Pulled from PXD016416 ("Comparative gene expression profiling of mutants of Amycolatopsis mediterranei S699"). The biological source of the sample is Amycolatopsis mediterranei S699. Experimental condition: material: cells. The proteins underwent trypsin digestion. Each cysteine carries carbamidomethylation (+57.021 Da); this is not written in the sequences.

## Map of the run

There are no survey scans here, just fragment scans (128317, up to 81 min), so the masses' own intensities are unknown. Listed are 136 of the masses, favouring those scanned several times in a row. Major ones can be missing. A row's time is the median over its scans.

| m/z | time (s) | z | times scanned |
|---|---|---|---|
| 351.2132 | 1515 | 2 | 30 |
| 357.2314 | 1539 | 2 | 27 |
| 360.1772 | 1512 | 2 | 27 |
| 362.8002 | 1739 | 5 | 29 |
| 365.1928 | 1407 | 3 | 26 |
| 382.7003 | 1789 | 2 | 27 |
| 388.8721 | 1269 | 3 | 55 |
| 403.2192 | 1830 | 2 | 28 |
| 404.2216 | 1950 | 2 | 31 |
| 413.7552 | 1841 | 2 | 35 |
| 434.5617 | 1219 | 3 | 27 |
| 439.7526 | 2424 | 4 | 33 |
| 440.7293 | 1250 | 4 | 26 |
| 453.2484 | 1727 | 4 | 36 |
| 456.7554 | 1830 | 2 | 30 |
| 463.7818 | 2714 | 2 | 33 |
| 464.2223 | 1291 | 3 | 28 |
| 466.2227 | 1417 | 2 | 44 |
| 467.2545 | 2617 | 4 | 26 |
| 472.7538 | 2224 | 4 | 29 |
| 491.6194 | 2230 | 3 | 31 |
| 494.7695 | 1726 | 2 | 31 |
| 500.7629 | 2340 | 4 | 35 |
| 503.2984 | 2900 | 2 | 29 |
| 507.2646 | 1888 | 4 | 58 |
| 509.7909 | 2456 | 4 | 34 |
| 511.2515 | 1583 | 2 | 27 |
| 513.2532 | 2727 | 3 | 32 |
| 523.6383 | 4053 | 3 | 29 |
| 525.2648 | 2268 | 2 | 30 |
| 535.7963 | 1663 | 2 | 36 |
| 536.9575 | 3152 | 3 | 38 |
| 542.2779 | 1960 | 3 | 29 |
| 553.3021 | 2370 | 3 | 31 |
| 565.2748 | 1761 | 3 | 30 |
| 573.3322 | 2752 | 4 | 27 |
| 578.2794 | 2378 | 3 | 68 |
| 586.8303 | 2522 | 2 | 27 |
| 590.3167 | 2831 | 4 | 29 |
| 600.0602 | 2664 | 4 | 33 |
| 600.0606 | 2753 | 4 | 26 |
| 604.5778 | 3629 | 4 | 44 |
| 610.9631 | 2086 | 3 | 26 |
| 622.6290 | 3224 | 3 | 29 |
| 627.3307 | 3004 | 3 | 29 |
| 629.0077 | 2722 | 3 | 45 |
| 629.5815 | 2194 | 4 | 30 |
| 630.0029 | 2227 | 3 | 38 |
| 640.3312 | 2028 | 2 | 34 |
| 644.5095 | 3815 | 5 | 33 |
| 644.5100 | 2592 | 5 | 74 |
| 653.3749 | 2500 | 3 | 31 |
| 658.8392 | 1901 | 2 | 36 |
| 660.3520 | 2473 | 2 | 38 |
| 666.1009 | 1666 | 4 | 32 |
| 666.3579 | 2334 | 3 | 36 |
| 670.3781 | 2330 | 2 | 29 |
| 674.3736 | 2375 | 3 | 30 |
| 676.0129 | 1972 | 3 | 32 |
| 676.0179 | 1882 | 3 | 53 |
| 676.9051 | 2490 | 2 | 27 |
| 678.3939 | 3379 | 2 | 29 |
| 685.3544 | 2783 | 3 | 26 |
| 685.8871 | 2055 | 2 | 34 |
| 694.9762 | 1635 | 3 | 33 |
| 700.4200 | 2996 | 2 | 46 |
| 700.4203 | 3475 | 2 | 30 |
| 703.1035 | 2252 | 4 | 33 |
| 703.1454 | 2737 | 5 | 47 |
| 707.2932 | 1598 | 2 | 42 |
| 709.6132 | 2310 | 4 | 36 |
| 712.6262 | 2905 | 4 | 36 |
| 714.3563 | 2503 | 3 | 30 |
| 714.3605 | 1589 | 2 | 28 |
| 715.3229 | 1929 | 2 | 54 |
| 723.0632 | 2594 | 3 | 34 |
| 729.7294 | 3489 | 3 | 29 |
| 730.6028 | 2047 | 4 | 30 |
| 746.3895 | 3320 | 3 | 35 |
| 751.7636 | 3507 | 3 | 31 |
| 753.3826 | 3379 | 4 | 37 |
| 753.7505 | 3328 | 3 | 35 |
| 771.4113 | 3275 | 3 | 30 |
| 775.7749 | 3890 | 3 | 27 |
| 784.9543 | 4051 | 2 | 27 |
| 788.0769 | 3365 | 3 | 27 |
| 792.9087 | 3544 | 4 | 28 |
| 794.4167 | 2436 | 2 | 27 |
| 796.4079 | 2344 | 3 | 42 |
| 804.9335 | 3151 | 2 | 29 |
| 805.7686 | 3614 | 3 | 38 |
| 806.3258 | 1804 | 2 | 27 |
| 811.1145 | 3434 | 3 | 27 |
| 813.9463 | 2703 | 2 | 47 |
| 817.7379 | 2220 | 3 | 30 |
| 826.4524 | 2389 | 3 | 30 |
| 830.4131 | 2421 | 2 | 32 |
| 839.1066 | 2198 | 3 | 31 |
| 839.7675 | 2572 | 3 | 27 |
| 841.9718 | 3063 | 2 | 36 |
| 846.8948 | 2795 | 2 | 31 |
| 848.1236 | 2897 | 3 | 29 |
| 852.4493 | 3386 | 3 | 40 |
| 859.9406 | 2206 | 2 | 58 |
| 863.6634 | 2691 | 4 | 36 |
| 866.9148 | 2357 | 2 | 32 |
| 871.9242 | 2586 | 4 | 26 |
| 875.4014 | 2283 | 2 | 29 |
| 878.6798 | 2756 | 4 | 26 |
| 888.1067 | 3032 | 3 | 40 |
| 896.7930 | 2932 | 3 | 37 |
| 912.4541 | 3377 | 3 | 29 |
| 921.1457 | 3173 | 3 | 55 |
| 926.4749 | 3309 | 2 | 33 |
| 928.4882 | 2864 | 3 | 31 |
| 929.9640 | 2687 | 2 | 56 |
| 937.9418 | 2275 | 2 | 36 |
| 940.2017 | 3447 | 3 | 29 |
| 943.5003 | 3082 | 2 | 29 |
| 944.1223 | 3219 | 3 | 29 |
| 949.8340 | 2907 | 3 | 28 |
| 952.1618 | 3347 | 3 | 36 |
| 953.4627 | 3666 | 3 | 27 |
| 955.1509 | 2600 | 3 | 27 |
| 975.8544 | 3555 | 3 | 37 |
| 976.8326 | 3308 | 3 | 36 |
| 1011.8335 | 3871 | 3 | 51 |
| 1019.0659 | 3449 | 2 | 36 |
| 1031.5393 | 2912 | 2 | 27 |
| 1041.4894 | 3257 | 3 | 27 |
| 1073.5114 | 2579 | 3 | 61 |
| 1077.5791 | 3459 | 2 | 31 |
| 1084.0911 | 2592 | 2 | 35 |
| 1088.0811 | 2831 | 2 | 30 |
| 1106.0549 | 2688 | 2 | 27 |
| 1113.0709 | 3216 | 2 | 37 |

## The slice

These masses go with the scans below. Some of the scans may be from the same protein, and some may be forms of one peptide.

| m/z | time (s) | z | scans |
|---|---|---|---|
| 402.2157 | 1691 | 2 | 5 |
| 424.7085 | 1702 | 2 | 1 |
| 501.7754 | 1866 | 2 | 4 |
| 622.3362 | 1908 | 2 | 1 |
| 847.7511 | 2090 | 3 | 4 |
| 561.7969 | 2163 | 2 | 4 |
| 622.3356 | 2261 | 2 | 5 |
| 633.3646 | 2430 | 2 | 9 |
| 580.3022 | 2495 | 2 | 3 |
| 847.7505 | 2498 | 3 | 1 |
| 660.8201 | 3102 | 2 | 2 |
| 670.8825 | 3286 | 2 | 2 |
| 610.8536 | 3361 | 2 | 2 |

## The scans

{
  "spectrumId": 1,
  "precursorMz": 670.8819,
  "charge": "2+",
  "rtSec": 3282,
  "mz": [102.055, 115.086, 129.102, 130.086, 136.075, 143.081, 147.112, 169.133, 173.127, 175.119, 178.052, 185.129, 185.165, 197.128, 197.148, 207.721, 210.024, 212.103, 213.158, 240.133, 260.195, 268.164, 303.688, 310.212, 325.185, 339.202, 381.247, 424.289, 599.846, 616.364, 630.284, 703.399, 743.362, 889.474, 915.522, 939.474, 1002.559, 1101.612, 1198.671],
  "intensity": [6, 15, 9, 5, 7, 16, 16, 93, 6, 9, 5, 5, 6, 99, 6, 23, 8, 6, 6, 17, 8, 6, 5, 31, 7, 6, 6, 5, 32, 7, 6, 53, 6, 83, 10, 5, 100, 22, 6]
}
Annotation: 147.112 y1 +K, 260.195 y2 +L, 616.364 y5 +QEV, 703.399 y6 +S, 889.474 y7 +W, 1002.559 y8 +L, 1101.612 y9 +V, 1198.671 y10 +P, 599.846 y10++, 143.081 b2 +AA, 240.133 b3 +P, 339.202 b4 +V, 129.102 y1-H2O, 130.086 y1-NH3, 115.086 a2, 169.133 int PV-CO, 185.165 int VL-CO, 197.128 int PV, 213.158 int VL, 268.164 int APV, 310.212 int PVL, 381.247 int APVL, 102.055 E immonium
Possible identities:
  AAPVLWSQEVLK [99%]

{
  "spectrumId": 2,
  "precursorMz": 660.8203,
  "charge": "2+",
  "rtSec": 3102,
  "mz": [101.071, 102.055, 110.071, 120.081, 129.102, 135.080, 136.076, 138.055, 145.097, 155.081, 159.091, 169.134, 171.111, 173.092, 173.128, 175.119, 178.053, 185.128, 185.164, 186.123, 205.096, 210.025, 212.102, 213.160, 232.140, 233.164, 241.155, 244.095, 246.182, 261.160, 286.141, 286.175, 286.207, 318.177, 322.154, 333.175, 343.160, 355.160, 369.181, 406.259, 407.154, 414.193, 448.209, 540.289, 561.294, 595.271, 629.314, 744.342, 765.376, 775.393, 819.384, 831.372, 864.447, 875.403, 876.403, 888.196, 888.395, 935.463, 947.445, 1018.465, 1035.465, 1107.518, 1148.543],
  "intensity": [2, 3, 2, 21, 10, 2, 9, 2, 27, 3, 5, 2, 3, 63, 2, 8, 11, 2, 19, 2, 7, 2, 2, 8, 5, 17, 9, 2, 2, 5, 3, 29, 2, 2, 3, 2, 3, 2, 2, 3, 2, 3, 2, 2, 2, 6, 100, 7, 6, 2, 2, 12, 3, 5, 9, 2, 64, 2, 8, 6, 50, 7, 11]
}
Annotation: 175.119 y1 +R, 232.140 y2 +G, 629.314 y5 +PNW, 744.342 y6 +D, 831.372 y7 +S, 888.395 y8 +G, 1035.465 y9 +F, 1148.543 y10 +L, 173.092 b2 +TA, 286.175 b3 +L, 155.081 b2-H2O, 145.097 a2, 185.128 int AL, 205.096 int FG, 212.102 int PN, 233.164 int LF-CO, 261.160 int LF, 407.154 int FGSD, 120.081 F immonium, 159.091 W immonium
Possible identities:
  TALFGSDPNWGR [99%]

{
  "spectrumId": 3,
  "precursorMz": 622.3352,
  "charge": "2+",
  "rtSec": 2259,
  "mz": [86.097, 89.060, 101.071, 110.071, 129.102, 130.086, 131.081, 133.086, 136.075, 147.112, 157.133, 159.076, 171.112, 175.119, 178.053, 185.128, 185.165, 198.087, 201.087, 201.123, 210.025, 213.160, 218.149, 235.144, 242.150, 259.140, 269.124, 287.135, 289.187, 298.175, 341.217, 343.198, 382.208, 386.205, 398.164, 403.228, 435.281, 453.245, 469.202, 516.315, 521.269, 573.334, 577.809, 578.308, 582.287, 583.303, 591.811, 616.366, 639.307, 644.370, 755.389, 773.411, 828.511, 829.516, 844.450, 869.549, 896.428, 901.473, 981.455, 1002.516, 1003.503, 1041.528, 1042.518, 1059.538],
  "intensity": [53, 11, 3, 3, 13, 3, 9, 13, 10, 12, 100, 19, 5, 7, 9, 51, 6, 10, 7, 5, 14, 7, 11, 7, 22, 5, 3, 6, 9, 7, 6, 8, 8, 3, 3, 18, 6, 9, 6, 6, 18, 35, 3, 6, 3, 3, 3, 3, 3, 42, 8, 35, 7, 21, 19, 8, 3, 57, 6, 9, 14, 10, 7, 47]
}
Annotation: 147.112 y1 +K, 218.149 y2 +A, 289.187 y3 +A, 403.228 y4 +N, 516.315 y5 +L, 573.334 y6 +G, 644.370 y7 +A, 773.411 y8 +E, 844.450 y9 +A, 901.473 y10 +G, 1002.516 y11 +T, 1059.538 y12 +G, 185.128 b2 +AL, 242.150 b3 +G, 343.198 b4 +T, 129.102 y1-H2O, 130.086 y1-NH3, 201.123 y2-NH3, 386.205 y4-NH3, 1041.528 y12-H2O, 1042.518 y12-NH3, 521.269 y12-H2O++, 577.809 y13-H2O++, 578.308 y13-NH3++, 382.208 b5-H2O, 453.245 b6-H2O, 582.287 b7-H2O, 157.133 a2, 131.081 int GT-CO, 159.076 int GT, 171.112 int LG, 201.087 int AE, 287.135 int GTGA, 86.097 L/I immonium
Possible identities:
  ALGTGAEAGLNAAK [99%]

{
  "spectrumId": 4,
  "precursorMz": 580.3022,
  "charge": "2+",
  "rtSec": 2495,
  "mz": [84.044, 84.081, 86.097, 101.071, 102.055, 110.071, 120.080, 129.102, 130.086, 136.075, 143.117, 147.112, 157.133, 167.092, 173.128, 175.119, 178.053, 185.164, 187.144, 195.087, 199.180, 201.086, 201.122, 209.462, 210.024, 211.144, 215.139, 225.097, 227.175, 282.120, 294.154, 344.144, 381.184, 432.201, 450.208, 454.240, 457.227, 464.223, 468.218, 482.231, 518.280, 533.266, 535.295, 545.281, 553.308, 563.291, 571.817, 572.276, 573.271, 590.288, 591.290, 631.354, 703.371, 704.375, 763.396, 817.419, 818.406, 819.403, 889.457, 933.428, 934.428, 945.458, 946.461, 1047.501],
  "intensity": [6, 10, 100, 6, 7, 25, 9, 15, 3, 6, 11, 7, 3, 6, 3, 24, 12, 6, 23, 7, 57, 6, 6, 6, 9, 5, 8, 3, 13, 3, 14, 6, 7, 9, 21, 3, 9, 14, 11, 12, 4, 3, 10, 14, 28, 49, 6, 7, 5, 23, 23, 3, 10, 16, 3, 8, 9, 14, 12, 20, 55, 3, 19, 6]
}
Annotation: 175.119 y1 +R, 533.266 y5, 590.288 y6 +G, 703.371 y7 +L, 818.406 y8 +D, 933.428 y9 +D, 227.175 b2 +LI, 457.227 b4 +DD, 572.276 y6-H2O, 199.180 a2, 344.144 int IDD, 86.097 L/I immonium
Possible identities:
  LIDDLGTAADR [99%]

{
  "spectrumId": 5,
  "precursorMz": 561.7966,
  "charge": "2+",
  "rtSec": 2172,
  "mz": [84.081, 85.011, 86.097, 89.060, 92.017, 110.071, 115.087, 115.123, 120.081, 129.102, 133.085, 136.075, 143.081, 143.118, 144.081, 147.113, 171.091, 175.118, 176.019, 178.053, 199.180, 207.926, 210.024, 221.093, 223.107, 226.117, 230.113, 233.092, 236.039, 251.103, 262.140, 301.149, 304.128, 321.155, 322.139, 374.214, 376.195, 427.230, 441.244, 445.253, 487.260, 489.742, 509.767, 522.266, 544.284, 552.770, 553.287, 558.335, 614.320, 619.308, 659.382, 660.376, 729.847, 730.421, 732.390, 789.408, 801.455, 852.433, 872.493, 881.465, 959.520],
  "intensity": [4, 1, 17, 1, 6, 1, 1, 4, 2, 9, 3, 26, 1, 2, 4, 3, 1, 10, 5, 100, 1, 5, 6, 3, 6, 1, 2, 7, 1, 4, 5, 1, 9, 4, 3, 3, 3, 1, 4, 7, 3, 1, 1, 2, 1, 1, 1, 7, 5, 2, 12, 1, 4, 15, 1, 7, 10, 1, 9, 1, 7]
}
Annotation: 175.118 y1 +R, 374.214 y3 +AQ, 445.253 y4 +A, 558.335 y5 +I, 659.382 y6 +T, 730.421 y7 +A, 801.455 y8 +A, 872.493 y9 +A, 959.520 y10 +S, 251.103 b2 +YS, 322.139 b3 +A, 233.092 b2-H2O, 304.128 b3-H2O, 223.107 a2, 553.287 prec-NH3++, 115.087 int AA-CO, 143.081 int AA, 230.113 int SAA, 301.149 int SAAA, 86.097 L/I immonium, 136.075 Y immonium
Possible identities:
  YSAAATIAAQR [99%]

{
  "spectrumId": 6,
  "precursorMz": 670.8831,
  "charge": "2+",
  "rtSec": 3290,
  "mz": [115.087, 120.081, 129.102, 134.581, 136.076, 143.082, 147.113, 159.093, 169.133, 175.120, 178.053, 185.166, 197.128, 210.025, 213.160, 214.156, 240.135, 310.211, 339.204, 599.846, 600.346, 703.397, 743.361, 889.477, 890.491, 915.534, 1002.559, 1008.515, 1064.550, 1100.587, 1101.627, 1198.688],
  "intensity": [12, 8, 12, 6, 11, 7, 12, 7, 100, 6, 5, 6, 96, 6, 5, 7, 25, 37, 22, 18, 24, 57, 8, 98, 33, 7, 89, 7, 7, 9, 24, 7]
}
The same precursor as scan 1 and at about the same time. Recurring here: that scan's b4, y1, y6, y7, y8, y9, y10 and y10++.
Annotation: 147.113 y1 +K, 703.397 y6, 889.477 y7 +W, 1002.559 y8 +L, 1101.627 y9 +V, 1198.688 y10 +P, 599.846 y10++, 143.082 b2 +AA, 240.135 b3 +P, 339.204 b4 +V, 129.102 y1-H2O, 1064.550 b10-NH3, 115.087 a2, 169.133 int PV-CO, 185.166 int VL-CO, 197.128 int PV, 213.160 int VL, 310.211 int PVL, 159.093 W immonium, 600.346 y10++ iso1
Possible identities:
  AAPVLWSQEVLK [99%]

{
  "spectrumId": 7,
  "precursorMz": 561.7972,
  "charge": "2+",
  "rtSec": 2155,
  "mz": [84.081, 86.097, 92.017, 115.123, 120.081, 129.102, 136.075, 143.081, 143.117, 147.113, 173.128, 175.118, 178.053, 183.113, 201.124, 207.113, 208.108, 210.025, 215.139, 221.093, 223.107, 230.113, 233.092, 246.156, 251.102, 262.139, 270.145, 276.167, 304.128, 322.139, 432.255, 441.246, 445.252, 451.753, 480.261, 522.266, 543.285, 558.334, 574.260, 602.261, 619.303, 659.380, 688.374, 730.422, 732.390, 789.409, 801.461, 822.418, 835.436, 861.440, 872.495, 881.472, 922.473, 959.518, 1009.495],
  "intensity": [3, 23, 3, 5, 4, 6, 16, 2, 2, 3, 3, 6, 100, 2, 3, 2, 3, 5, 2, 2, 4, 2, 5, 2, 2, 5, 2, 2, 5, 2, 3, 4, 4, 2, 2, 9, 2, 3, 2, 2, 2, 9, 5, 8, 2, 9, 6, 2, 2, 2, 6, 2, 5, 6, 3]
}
Same precursor as scan 5 and at about the same time. Shared peaks include scan 5's y1, y4, y5, y6, y7, y8, y9 and y10.
Annotation: 175.118 y1 +R, 445.252 y4 +AAQ, 558.334 y5 +I, 659.380 y6 +T, 730.422 y7 +A, 801.461 y8 +A, 872.495 y9 +A, 959.518 y10 +S, 480.261 y10++, 251.102 b2 +YS, 322.139 b3 +A, 233.092 b2-H2O, 304.128 b3-H2O, 223.107 a2, 230.113 int SAA, 86.097 L/I immonium, 136.075 Y immonium
Possible identities:
  YSAAATIAAQR [99%]

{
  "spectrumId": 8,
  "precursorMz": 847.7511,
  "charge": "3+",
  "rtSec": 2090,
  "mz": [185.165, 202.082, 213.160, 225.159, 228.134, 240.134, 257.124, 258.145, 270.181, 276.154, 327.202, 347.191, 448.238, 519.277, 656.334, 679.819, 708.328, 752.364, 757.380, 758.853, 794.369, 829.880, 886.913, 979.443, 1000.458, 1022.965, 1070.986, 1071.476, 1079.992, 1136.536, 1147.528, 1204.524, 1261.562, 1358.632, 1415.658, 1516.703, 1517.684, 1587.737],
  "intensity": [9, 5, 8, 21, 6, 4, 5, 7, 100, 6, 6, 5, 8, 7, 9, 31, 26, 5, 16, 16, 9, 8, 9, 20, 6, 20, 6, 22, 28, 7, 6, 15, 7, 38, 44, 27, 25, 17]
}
Annotation: 276.154 y2 +EK, 347.191 y3 +A, 448.238 y4 +T, 519.277 y5 +A, 656.334 y6 +H, 757.380 y7 +T, 1000.458 y9 +QD, 1147.528 y10 +F, 1261.562 y12 +GG, 1358.632 y13 +P, 679.819 y13++, 1415.658 y14 +G, 708.328 y14++, 1516.703 y15 +T, 758.853 y15++, 1587.737 y16 +A, 794.369 y16++, 829.880 y17++ +A, 886.913 y18++ +N, 979.443 y21++ +GGA, 1022.965 y22++ +S, 1079.992 y23++ +N, 1136.536 y24++ +L, 270.181 b3 +AVV, 258.145 y2-H2O, 1070.986 y23-H2O++, 1071.476 y23-NH3++, 185.165 int VL-CO, 202.082 int NS, 213.160 int VL, 228.134 int LN, 257.124 int ANA, 327.202 int VLN
Possible identities:
  AVVLNSGGANAATGPGGFQDTHATAEK [99%]

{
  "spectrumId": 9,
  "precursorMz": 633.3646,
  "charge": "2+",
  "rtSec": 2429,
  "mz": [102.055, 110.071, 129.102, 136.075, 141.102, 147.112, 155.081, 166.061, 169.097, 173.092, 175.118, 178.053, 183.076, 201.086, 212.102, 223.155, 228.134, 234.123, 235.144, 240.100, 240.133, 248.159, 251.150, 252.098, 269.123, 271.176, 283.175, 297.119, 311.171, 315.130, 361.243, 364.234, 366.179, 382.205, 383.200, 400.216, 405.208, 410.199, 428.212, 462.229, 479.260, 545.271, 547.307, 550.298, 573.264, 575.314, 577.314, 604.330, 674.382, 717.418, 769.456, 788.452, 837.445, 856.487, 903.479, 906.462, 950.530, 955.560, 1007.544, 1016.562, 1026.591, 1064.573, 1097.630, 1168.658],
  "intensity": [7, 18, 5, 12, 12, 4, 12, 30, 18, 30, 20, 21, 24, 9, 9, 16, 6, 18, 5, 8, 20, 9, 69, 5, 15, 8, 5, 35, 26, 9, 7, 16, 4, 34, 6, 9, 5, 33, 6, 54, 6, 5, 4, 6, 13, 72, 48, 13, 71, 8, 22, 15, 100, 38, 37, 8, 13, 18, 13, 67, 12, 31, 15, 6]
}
Annotation: none
Possible identities: unknown
Seems to contain ions of: IHLDALGGELTK (2+), giving 147.112 y1, 248.159 y2, 251.150 b2, 361.243 y3, 364.234 b3, 479.260 b4, 547.307 y5, 550.298 b5, 604.330 y6, 717.418 y7, 788.452 y8, 903.479 y9, 906.462 b9, 1016.562 y10

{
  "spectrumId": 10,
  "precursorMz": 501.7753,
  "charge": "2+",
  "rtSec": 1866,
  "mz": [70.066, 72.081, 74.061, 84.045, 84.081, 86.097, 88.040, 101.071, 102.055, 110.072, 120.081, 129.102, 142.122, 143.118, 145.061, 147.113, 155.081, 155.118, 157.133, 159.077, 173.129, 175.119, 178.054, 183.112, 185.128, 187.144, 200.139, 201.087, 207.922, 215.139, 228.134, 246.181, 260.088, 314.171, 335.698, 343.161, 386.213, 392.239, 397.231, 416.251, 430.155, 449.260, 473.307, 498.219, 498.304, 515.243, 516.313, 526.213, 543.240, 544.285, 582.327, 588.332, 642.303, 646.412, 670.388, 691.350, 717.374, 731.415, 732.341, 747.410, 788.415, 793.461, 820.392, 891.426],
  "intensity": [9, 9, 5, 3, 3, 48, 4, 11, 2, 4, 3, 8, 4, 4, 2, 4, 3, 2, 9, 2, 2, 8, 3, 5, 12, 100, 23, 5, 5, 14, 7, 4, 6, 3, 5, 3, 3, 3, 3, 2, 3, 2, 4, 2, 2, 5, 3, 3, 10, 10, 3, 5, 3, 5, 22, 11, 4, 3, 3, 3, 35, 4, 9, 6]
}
Annotation: 147.113 y1 +K, 246.181 y2 +V, 473.307 y4 +NL, 588.332 y5 +D, 717.374 y6 +E, 788.415 y7 +A, 215.139 b2 +TI, 129.102 y1-H2O, 74.061 a1, 187.144 a2, 200.139 int NL-CO, 201.087 int AE, 228.134 int NL, 343.161 int DNL, 430.155 int AEDN, 72.081 V immonium, 84.045 E-H2O immonium, 84.081 K-NH3 immonium, 86.097 L/I immonium, 88.040 D immonium, 102.055 E immonium
Possible identities:
  TIAEDNLVK [99%]
Another precursor seems to contribute: IAEFGTGPGR (2+), giving 175.119 y1, 185.128 b2, 314.171 b3, 386.213 y4, 544.285 y6, 691.350 y7, 820.392 y8, 891.426 y9

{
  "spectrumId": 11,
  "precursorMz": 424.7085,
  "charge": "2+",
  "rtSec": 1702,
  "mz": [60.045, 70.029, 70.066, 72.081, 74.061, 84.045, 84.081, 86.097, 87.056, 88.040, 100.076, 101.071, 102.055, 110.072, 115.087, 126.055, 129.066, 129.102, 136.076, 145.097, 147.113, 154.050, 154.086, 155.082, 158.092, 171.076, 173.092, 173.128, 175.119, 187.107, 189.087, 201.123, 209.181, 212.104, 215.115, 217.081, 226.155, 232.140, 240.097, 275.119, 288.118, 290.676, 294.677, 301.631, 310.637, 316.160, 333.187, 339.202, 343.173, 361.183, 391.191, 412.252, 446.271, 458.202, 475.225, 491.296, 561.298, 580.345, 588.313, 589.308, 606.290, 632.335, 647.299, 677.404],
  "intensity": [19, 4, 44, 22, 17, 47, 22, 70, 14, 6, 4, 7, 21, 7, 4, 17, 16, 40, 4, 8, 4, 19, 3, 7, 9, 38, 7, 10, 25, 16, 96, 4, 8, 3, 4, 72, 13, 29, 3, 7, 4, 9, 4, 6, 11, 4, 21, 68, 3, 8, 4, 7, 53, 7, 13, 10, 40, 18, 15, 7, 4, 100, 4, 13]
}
Annotation: 175.119 y1 +R, 232.140 y2 +G, 333.187 y3 +T, 446.271 y4 +L, 561.298 y5 +D, 632.335 y6 +A, 217.081 b2 +SE, 288.118 b3 +A, 158.092 y1-NH3, 215.115 y2-NH3, 316.160 y3-NH3, 60.045 a1, 189.087 a2, 74.061 T immonium, 84.045 E-H2O immonium, 86.097 L/I immonium, 88.040 D immonium, 102.055 E immonium
Possible identities:
  SEADLTGR [99%]

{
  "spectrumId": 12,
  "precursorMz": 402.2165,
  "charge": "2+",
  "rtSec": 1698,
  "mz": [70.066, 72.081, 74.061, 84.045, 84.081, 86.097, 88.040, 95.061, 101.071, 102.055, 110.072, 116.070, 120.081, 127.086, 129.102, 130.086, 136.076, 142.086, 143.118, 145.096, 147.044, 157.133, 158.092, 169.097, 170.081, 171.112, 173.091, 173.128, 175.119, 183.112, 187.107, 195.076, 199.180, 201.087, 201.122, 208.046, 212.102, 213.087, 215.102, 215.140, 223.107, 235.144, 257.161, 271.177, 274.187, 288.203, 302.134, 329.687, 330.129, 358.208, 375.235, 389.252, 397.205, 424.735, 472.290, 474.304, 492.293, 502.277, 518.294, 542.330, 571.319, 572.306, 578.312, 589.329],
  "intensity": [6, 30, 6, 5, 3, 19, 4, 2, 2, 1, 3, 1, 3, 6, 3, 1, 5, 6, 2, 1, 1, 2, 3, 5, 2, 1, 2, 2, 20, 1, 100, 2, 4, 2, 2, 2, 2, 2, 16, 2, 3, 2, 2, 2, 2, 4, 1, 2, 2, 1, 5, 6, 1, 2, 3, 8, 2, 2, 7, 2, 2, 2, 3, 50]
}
Annotation: 175.119 y1 +R, 274.187 y2 +V, 375.235 y3 +T, 474.304 y4 +V, 589.329 y5 +D, 215.102 b2 +DV, 330.129 b3 +D, 158.092 y1-NH3, 257.161 y2-NH3, 358.208 y3-NH3, 571.319 y5-H2O, 572.306 y5-NH3, 88.040 a1, 187.107 a2, 302.134 a3, 173.128 int VT-CO, 183.112 int VT-H2O, 201.122 int VT, 72.081 V immonium, 74.061 T immonium
Possible identities:
  DVDVTVR [80%]

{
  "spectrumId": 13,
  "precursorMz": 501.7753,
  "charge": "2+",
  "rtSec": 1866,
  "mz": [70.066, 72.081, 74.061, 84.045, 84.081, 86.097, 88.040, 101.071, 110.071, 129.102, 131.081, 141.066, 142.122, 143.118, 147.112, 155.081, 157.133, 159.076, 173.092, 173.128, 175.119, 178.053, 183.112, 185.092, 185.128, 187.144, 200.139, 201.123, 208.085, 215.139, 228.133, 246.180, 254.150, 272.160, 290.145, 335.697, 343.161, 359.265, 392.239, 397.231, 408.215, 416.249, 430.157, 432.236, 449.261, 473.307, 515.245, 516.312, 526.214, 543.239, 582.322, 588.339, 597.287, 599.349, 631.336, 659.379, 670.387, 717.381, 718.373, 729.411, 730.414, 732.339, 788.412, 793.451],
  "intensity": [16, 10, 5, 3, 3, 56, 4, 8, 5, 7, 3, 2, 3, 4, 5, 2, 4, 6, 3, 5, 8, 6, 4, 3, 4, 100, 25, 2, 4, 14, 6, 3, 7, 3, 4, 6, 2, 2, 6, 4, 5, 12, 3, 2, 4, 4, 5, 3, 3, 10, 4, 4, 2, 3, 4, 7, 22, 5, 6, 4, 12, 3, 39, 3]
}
Same precursor as scan 10 and at about the same time. Shared peaks include that scan's b2, y1, y2, y4, y5, y6 and y7.
Annotation: 147.112 y1 +K, 246.180 y2 +V, 359.265 y3 +L, 473.307 y4 +N, 588.339 y5 +D, 717.381 y6 +E, 788.412 y7 +A, 215.139 b2 +TI, 129.102 y1-H2O, 74.061 a1, 187.144 a2, 157.133 int IA-CO, 185.128 int IA, 200.139 int NL-CO, 228.133 int NL, 343.161 int DNL, 430.157 int AEDN, 72.081 V immonium, 84.045 E-H2O immonium, 84.081 K-NH3 immonium, 86.097 L/I immonium, 88.040 D immonium
Possible identities:
  TIAEDNLVK [99%]

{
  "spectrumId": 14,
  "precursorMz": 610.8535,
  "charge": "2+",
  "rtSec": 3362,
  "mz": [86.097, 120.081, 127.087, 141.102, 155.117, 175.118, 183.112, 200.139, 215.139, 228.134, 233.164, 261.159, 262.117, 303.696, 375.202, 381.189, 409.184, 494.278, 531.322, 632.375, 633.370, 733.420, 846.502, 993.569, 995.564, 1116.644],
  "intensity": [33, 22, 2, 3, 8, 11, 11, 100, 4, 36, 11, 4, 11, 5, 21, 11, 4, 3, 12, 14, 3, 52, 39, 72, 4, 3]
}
Annotation: 175.118 y1 +R, 531.322 y5, 632.375 y6 +T, 733.420 y7 +T, 846.502 y8 +L, 993.569 y9 +F, 228.134 b2 +NI, 375.202 b3 +F, 200.139 a2, 215.139 int LT, 233.164 int IF-CO, 261.159 int IF, 86.097 L/I immonium, 120.081 F immonium
Possible identities:
  NIFLTTGSVLR [99%]

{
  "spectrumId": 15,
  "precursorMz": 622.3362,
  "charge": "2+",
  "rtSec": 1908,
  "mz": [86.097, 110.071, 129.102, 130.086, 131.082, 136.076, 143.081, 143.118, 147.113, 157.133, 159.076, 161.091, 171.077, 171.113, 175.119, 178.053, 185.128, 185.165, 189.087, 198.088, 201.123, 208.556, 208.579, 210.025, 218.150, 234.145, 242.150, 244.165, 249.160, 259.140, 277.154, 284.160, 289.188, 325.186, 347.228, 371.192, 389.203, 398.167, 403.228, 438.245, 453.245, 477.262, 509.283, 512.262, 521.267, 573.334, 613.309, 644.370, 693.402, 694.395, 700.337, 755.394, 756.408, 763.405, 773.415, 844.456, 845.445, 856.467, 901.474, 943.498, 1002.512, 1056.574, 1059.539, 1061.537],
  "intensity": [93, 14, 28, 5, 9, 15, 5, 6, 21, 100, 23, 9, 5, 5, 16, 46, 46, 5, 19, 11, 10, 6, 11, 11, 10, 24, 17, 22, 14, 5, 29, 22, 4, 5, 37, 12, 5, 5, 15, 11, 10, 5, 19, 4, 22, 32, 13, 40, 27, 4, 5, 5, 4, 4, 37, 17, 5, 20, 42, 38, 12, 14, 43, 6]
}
Same precursor as scan 3, but 6 min earlier. Recurring here: that scan's y4, y6, y7, y8, y9, y10, y11 and y12.
Annotation: 147.113 y1 +K, 218.150 y2 +A, 289.188 y3 +A, 403.228 y4 +N, 573.334 y6 +GL, 644.370 y7 +A, 773.415 y8 +E, 844.456 y9 +A, 901.474 y10 +G, 1002.512 y11 +T, 1059.539 y12 +G, 185.128 b2 +AL, 242.150 b3 +G, 129.102 y1-H2O, 130.086 y1-NH3, 201.123 y2-NH3, 755.394 y8-H2O, 521.267 y12-H2O++, 325.186 b4-H2O, 453.245 b6-H2O, 157.133 a2, 131.082 int GT-CO, 143.081 int AA, 143.118 int LG-CO, 159.076 int GT, 171.113 int LG, 371.192 int EAGL, 86.097 L/I immonium
Possible identities:
  ALGTGAEAGLNAAK [99%]
Another precursor seems to contribute: STLSYAIAGHPK (2+), giving 189.087 b2, 244.165 y2, 389.203 b4, 438.245 y4, 509.283 y5, 693.402 y7, 856.467 y8, 943.498 y9

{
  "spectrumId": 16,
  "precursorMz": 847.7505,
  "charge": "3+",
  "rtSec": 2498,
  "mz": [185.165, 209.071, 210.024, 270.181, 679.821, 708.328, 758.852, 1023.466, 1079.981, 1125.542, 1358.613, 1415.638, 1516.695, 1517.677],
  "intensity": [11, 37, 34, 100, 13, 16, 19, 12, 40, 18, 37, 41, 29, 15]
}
The same precursor as scan 8, but 7 min later. The peaks in common include scan 8's b3, y13, y13++, y14, y14++, y15, y15++ and y23++.
Annotation: 1358.613 y13, 679.821 y13++, 1415.638 y14 +G, 708.328 y14++, 1516.695 y15 +T, 758.852 y15++, 1079.981 y23++, 270.181 b3 +AVV
Possible identities:
  AVVLNSGGANAATGPGGFQDTHATAEK [60%]

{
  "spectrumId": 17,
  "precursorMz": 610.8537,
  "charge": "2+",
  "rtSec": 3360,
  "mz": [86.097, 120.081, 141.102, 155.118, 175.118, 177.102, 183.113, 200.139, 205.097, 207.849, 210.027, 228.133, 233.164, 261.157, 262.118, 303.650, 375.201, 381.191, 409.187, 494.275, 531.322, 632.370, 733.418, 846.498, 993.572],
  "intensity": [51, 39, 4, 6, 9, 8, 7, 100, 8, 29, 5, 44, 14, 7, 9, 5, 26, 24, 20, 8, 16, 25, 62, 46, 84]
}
The same precursor as scan 14 and at about the same time. Shared peaks include that scan's b2, b3, y1, y5, y6, y7, y8 and y9.
Annotation: 175.118 y1 +R, 531.322 y5, 632.370 y6 +T, 733.418 y7 +T, 846.498 y8 +L, 993.572 y9 +F, 228.133 b2 +NI, 375.201 b3 +F, 200.139 a2, 233.164 int IF-CO, 261.157 int IF, 86.097 L/I immonium, 120.081 F immonium
Possible identities:
  NIFLTTGSVLR [99%]

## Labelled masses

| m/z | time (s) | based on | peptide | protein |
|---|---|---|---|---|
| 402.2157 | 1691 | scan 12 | DVDVTVR (uncertain) | argJ, if the peptide is right |
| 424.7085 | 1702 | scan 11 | SEADLTGR | argJ |
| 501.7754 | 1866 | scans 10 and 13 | TIAEDNLVK | argJ |
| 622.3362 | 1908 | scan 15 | ALGTGAEAGLNAAK | argJ |
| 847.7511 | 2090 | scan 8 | AVVLNSGGANAATGPGGFQDTHATAEK | argJ |
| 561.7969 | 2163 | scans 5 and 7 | YSAAATIAAQR | DUF1989 domain-containing protein (A0A9R0NV77) |
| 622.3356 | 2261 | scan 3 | ALGTGAEAGLNAAK | argJ |
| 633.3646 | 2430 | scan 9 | unknown | - |
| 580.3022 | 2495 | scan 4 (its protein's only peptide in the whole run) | LIDDLGTAADR | Uncharacterized protein (A0A9R0P796) (rests on one peptide) |
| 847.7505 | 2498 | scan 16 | AVVLNSGGANAATGPGGFQDTHATAEK (uncertain) | argJ, if the peptide is right |
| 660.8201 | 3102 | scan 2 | TALFGSDPNWGR | argJ |
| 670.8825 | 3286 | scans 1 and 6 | AAPVLWSQEVLK | argJ |
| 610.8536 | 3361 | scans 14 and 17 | NIFLTTGSVLR | DUF1989 domain-containing protein (A0A9R0NV77) |

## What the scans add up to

- Scans 1, 2, 3, 6, 8, 10, 11, 13 and 15: 6 peptides of Arginine biosynthesis bifunctional protein ArgJ (argJ, A0A9R0P1Q8). These scans cover residues 49-60, 66-92, 131-144, 287-307 and 344-351 of its 386 residues. Scans 12 and 16 may belong here too.
- Scans 5, 7, 14 and 17: 2 peptides of DUF1989 domain-containing protein (RAM_13400, A0A9R0NV77). These scans cover residues 56-77 of its 211 residues.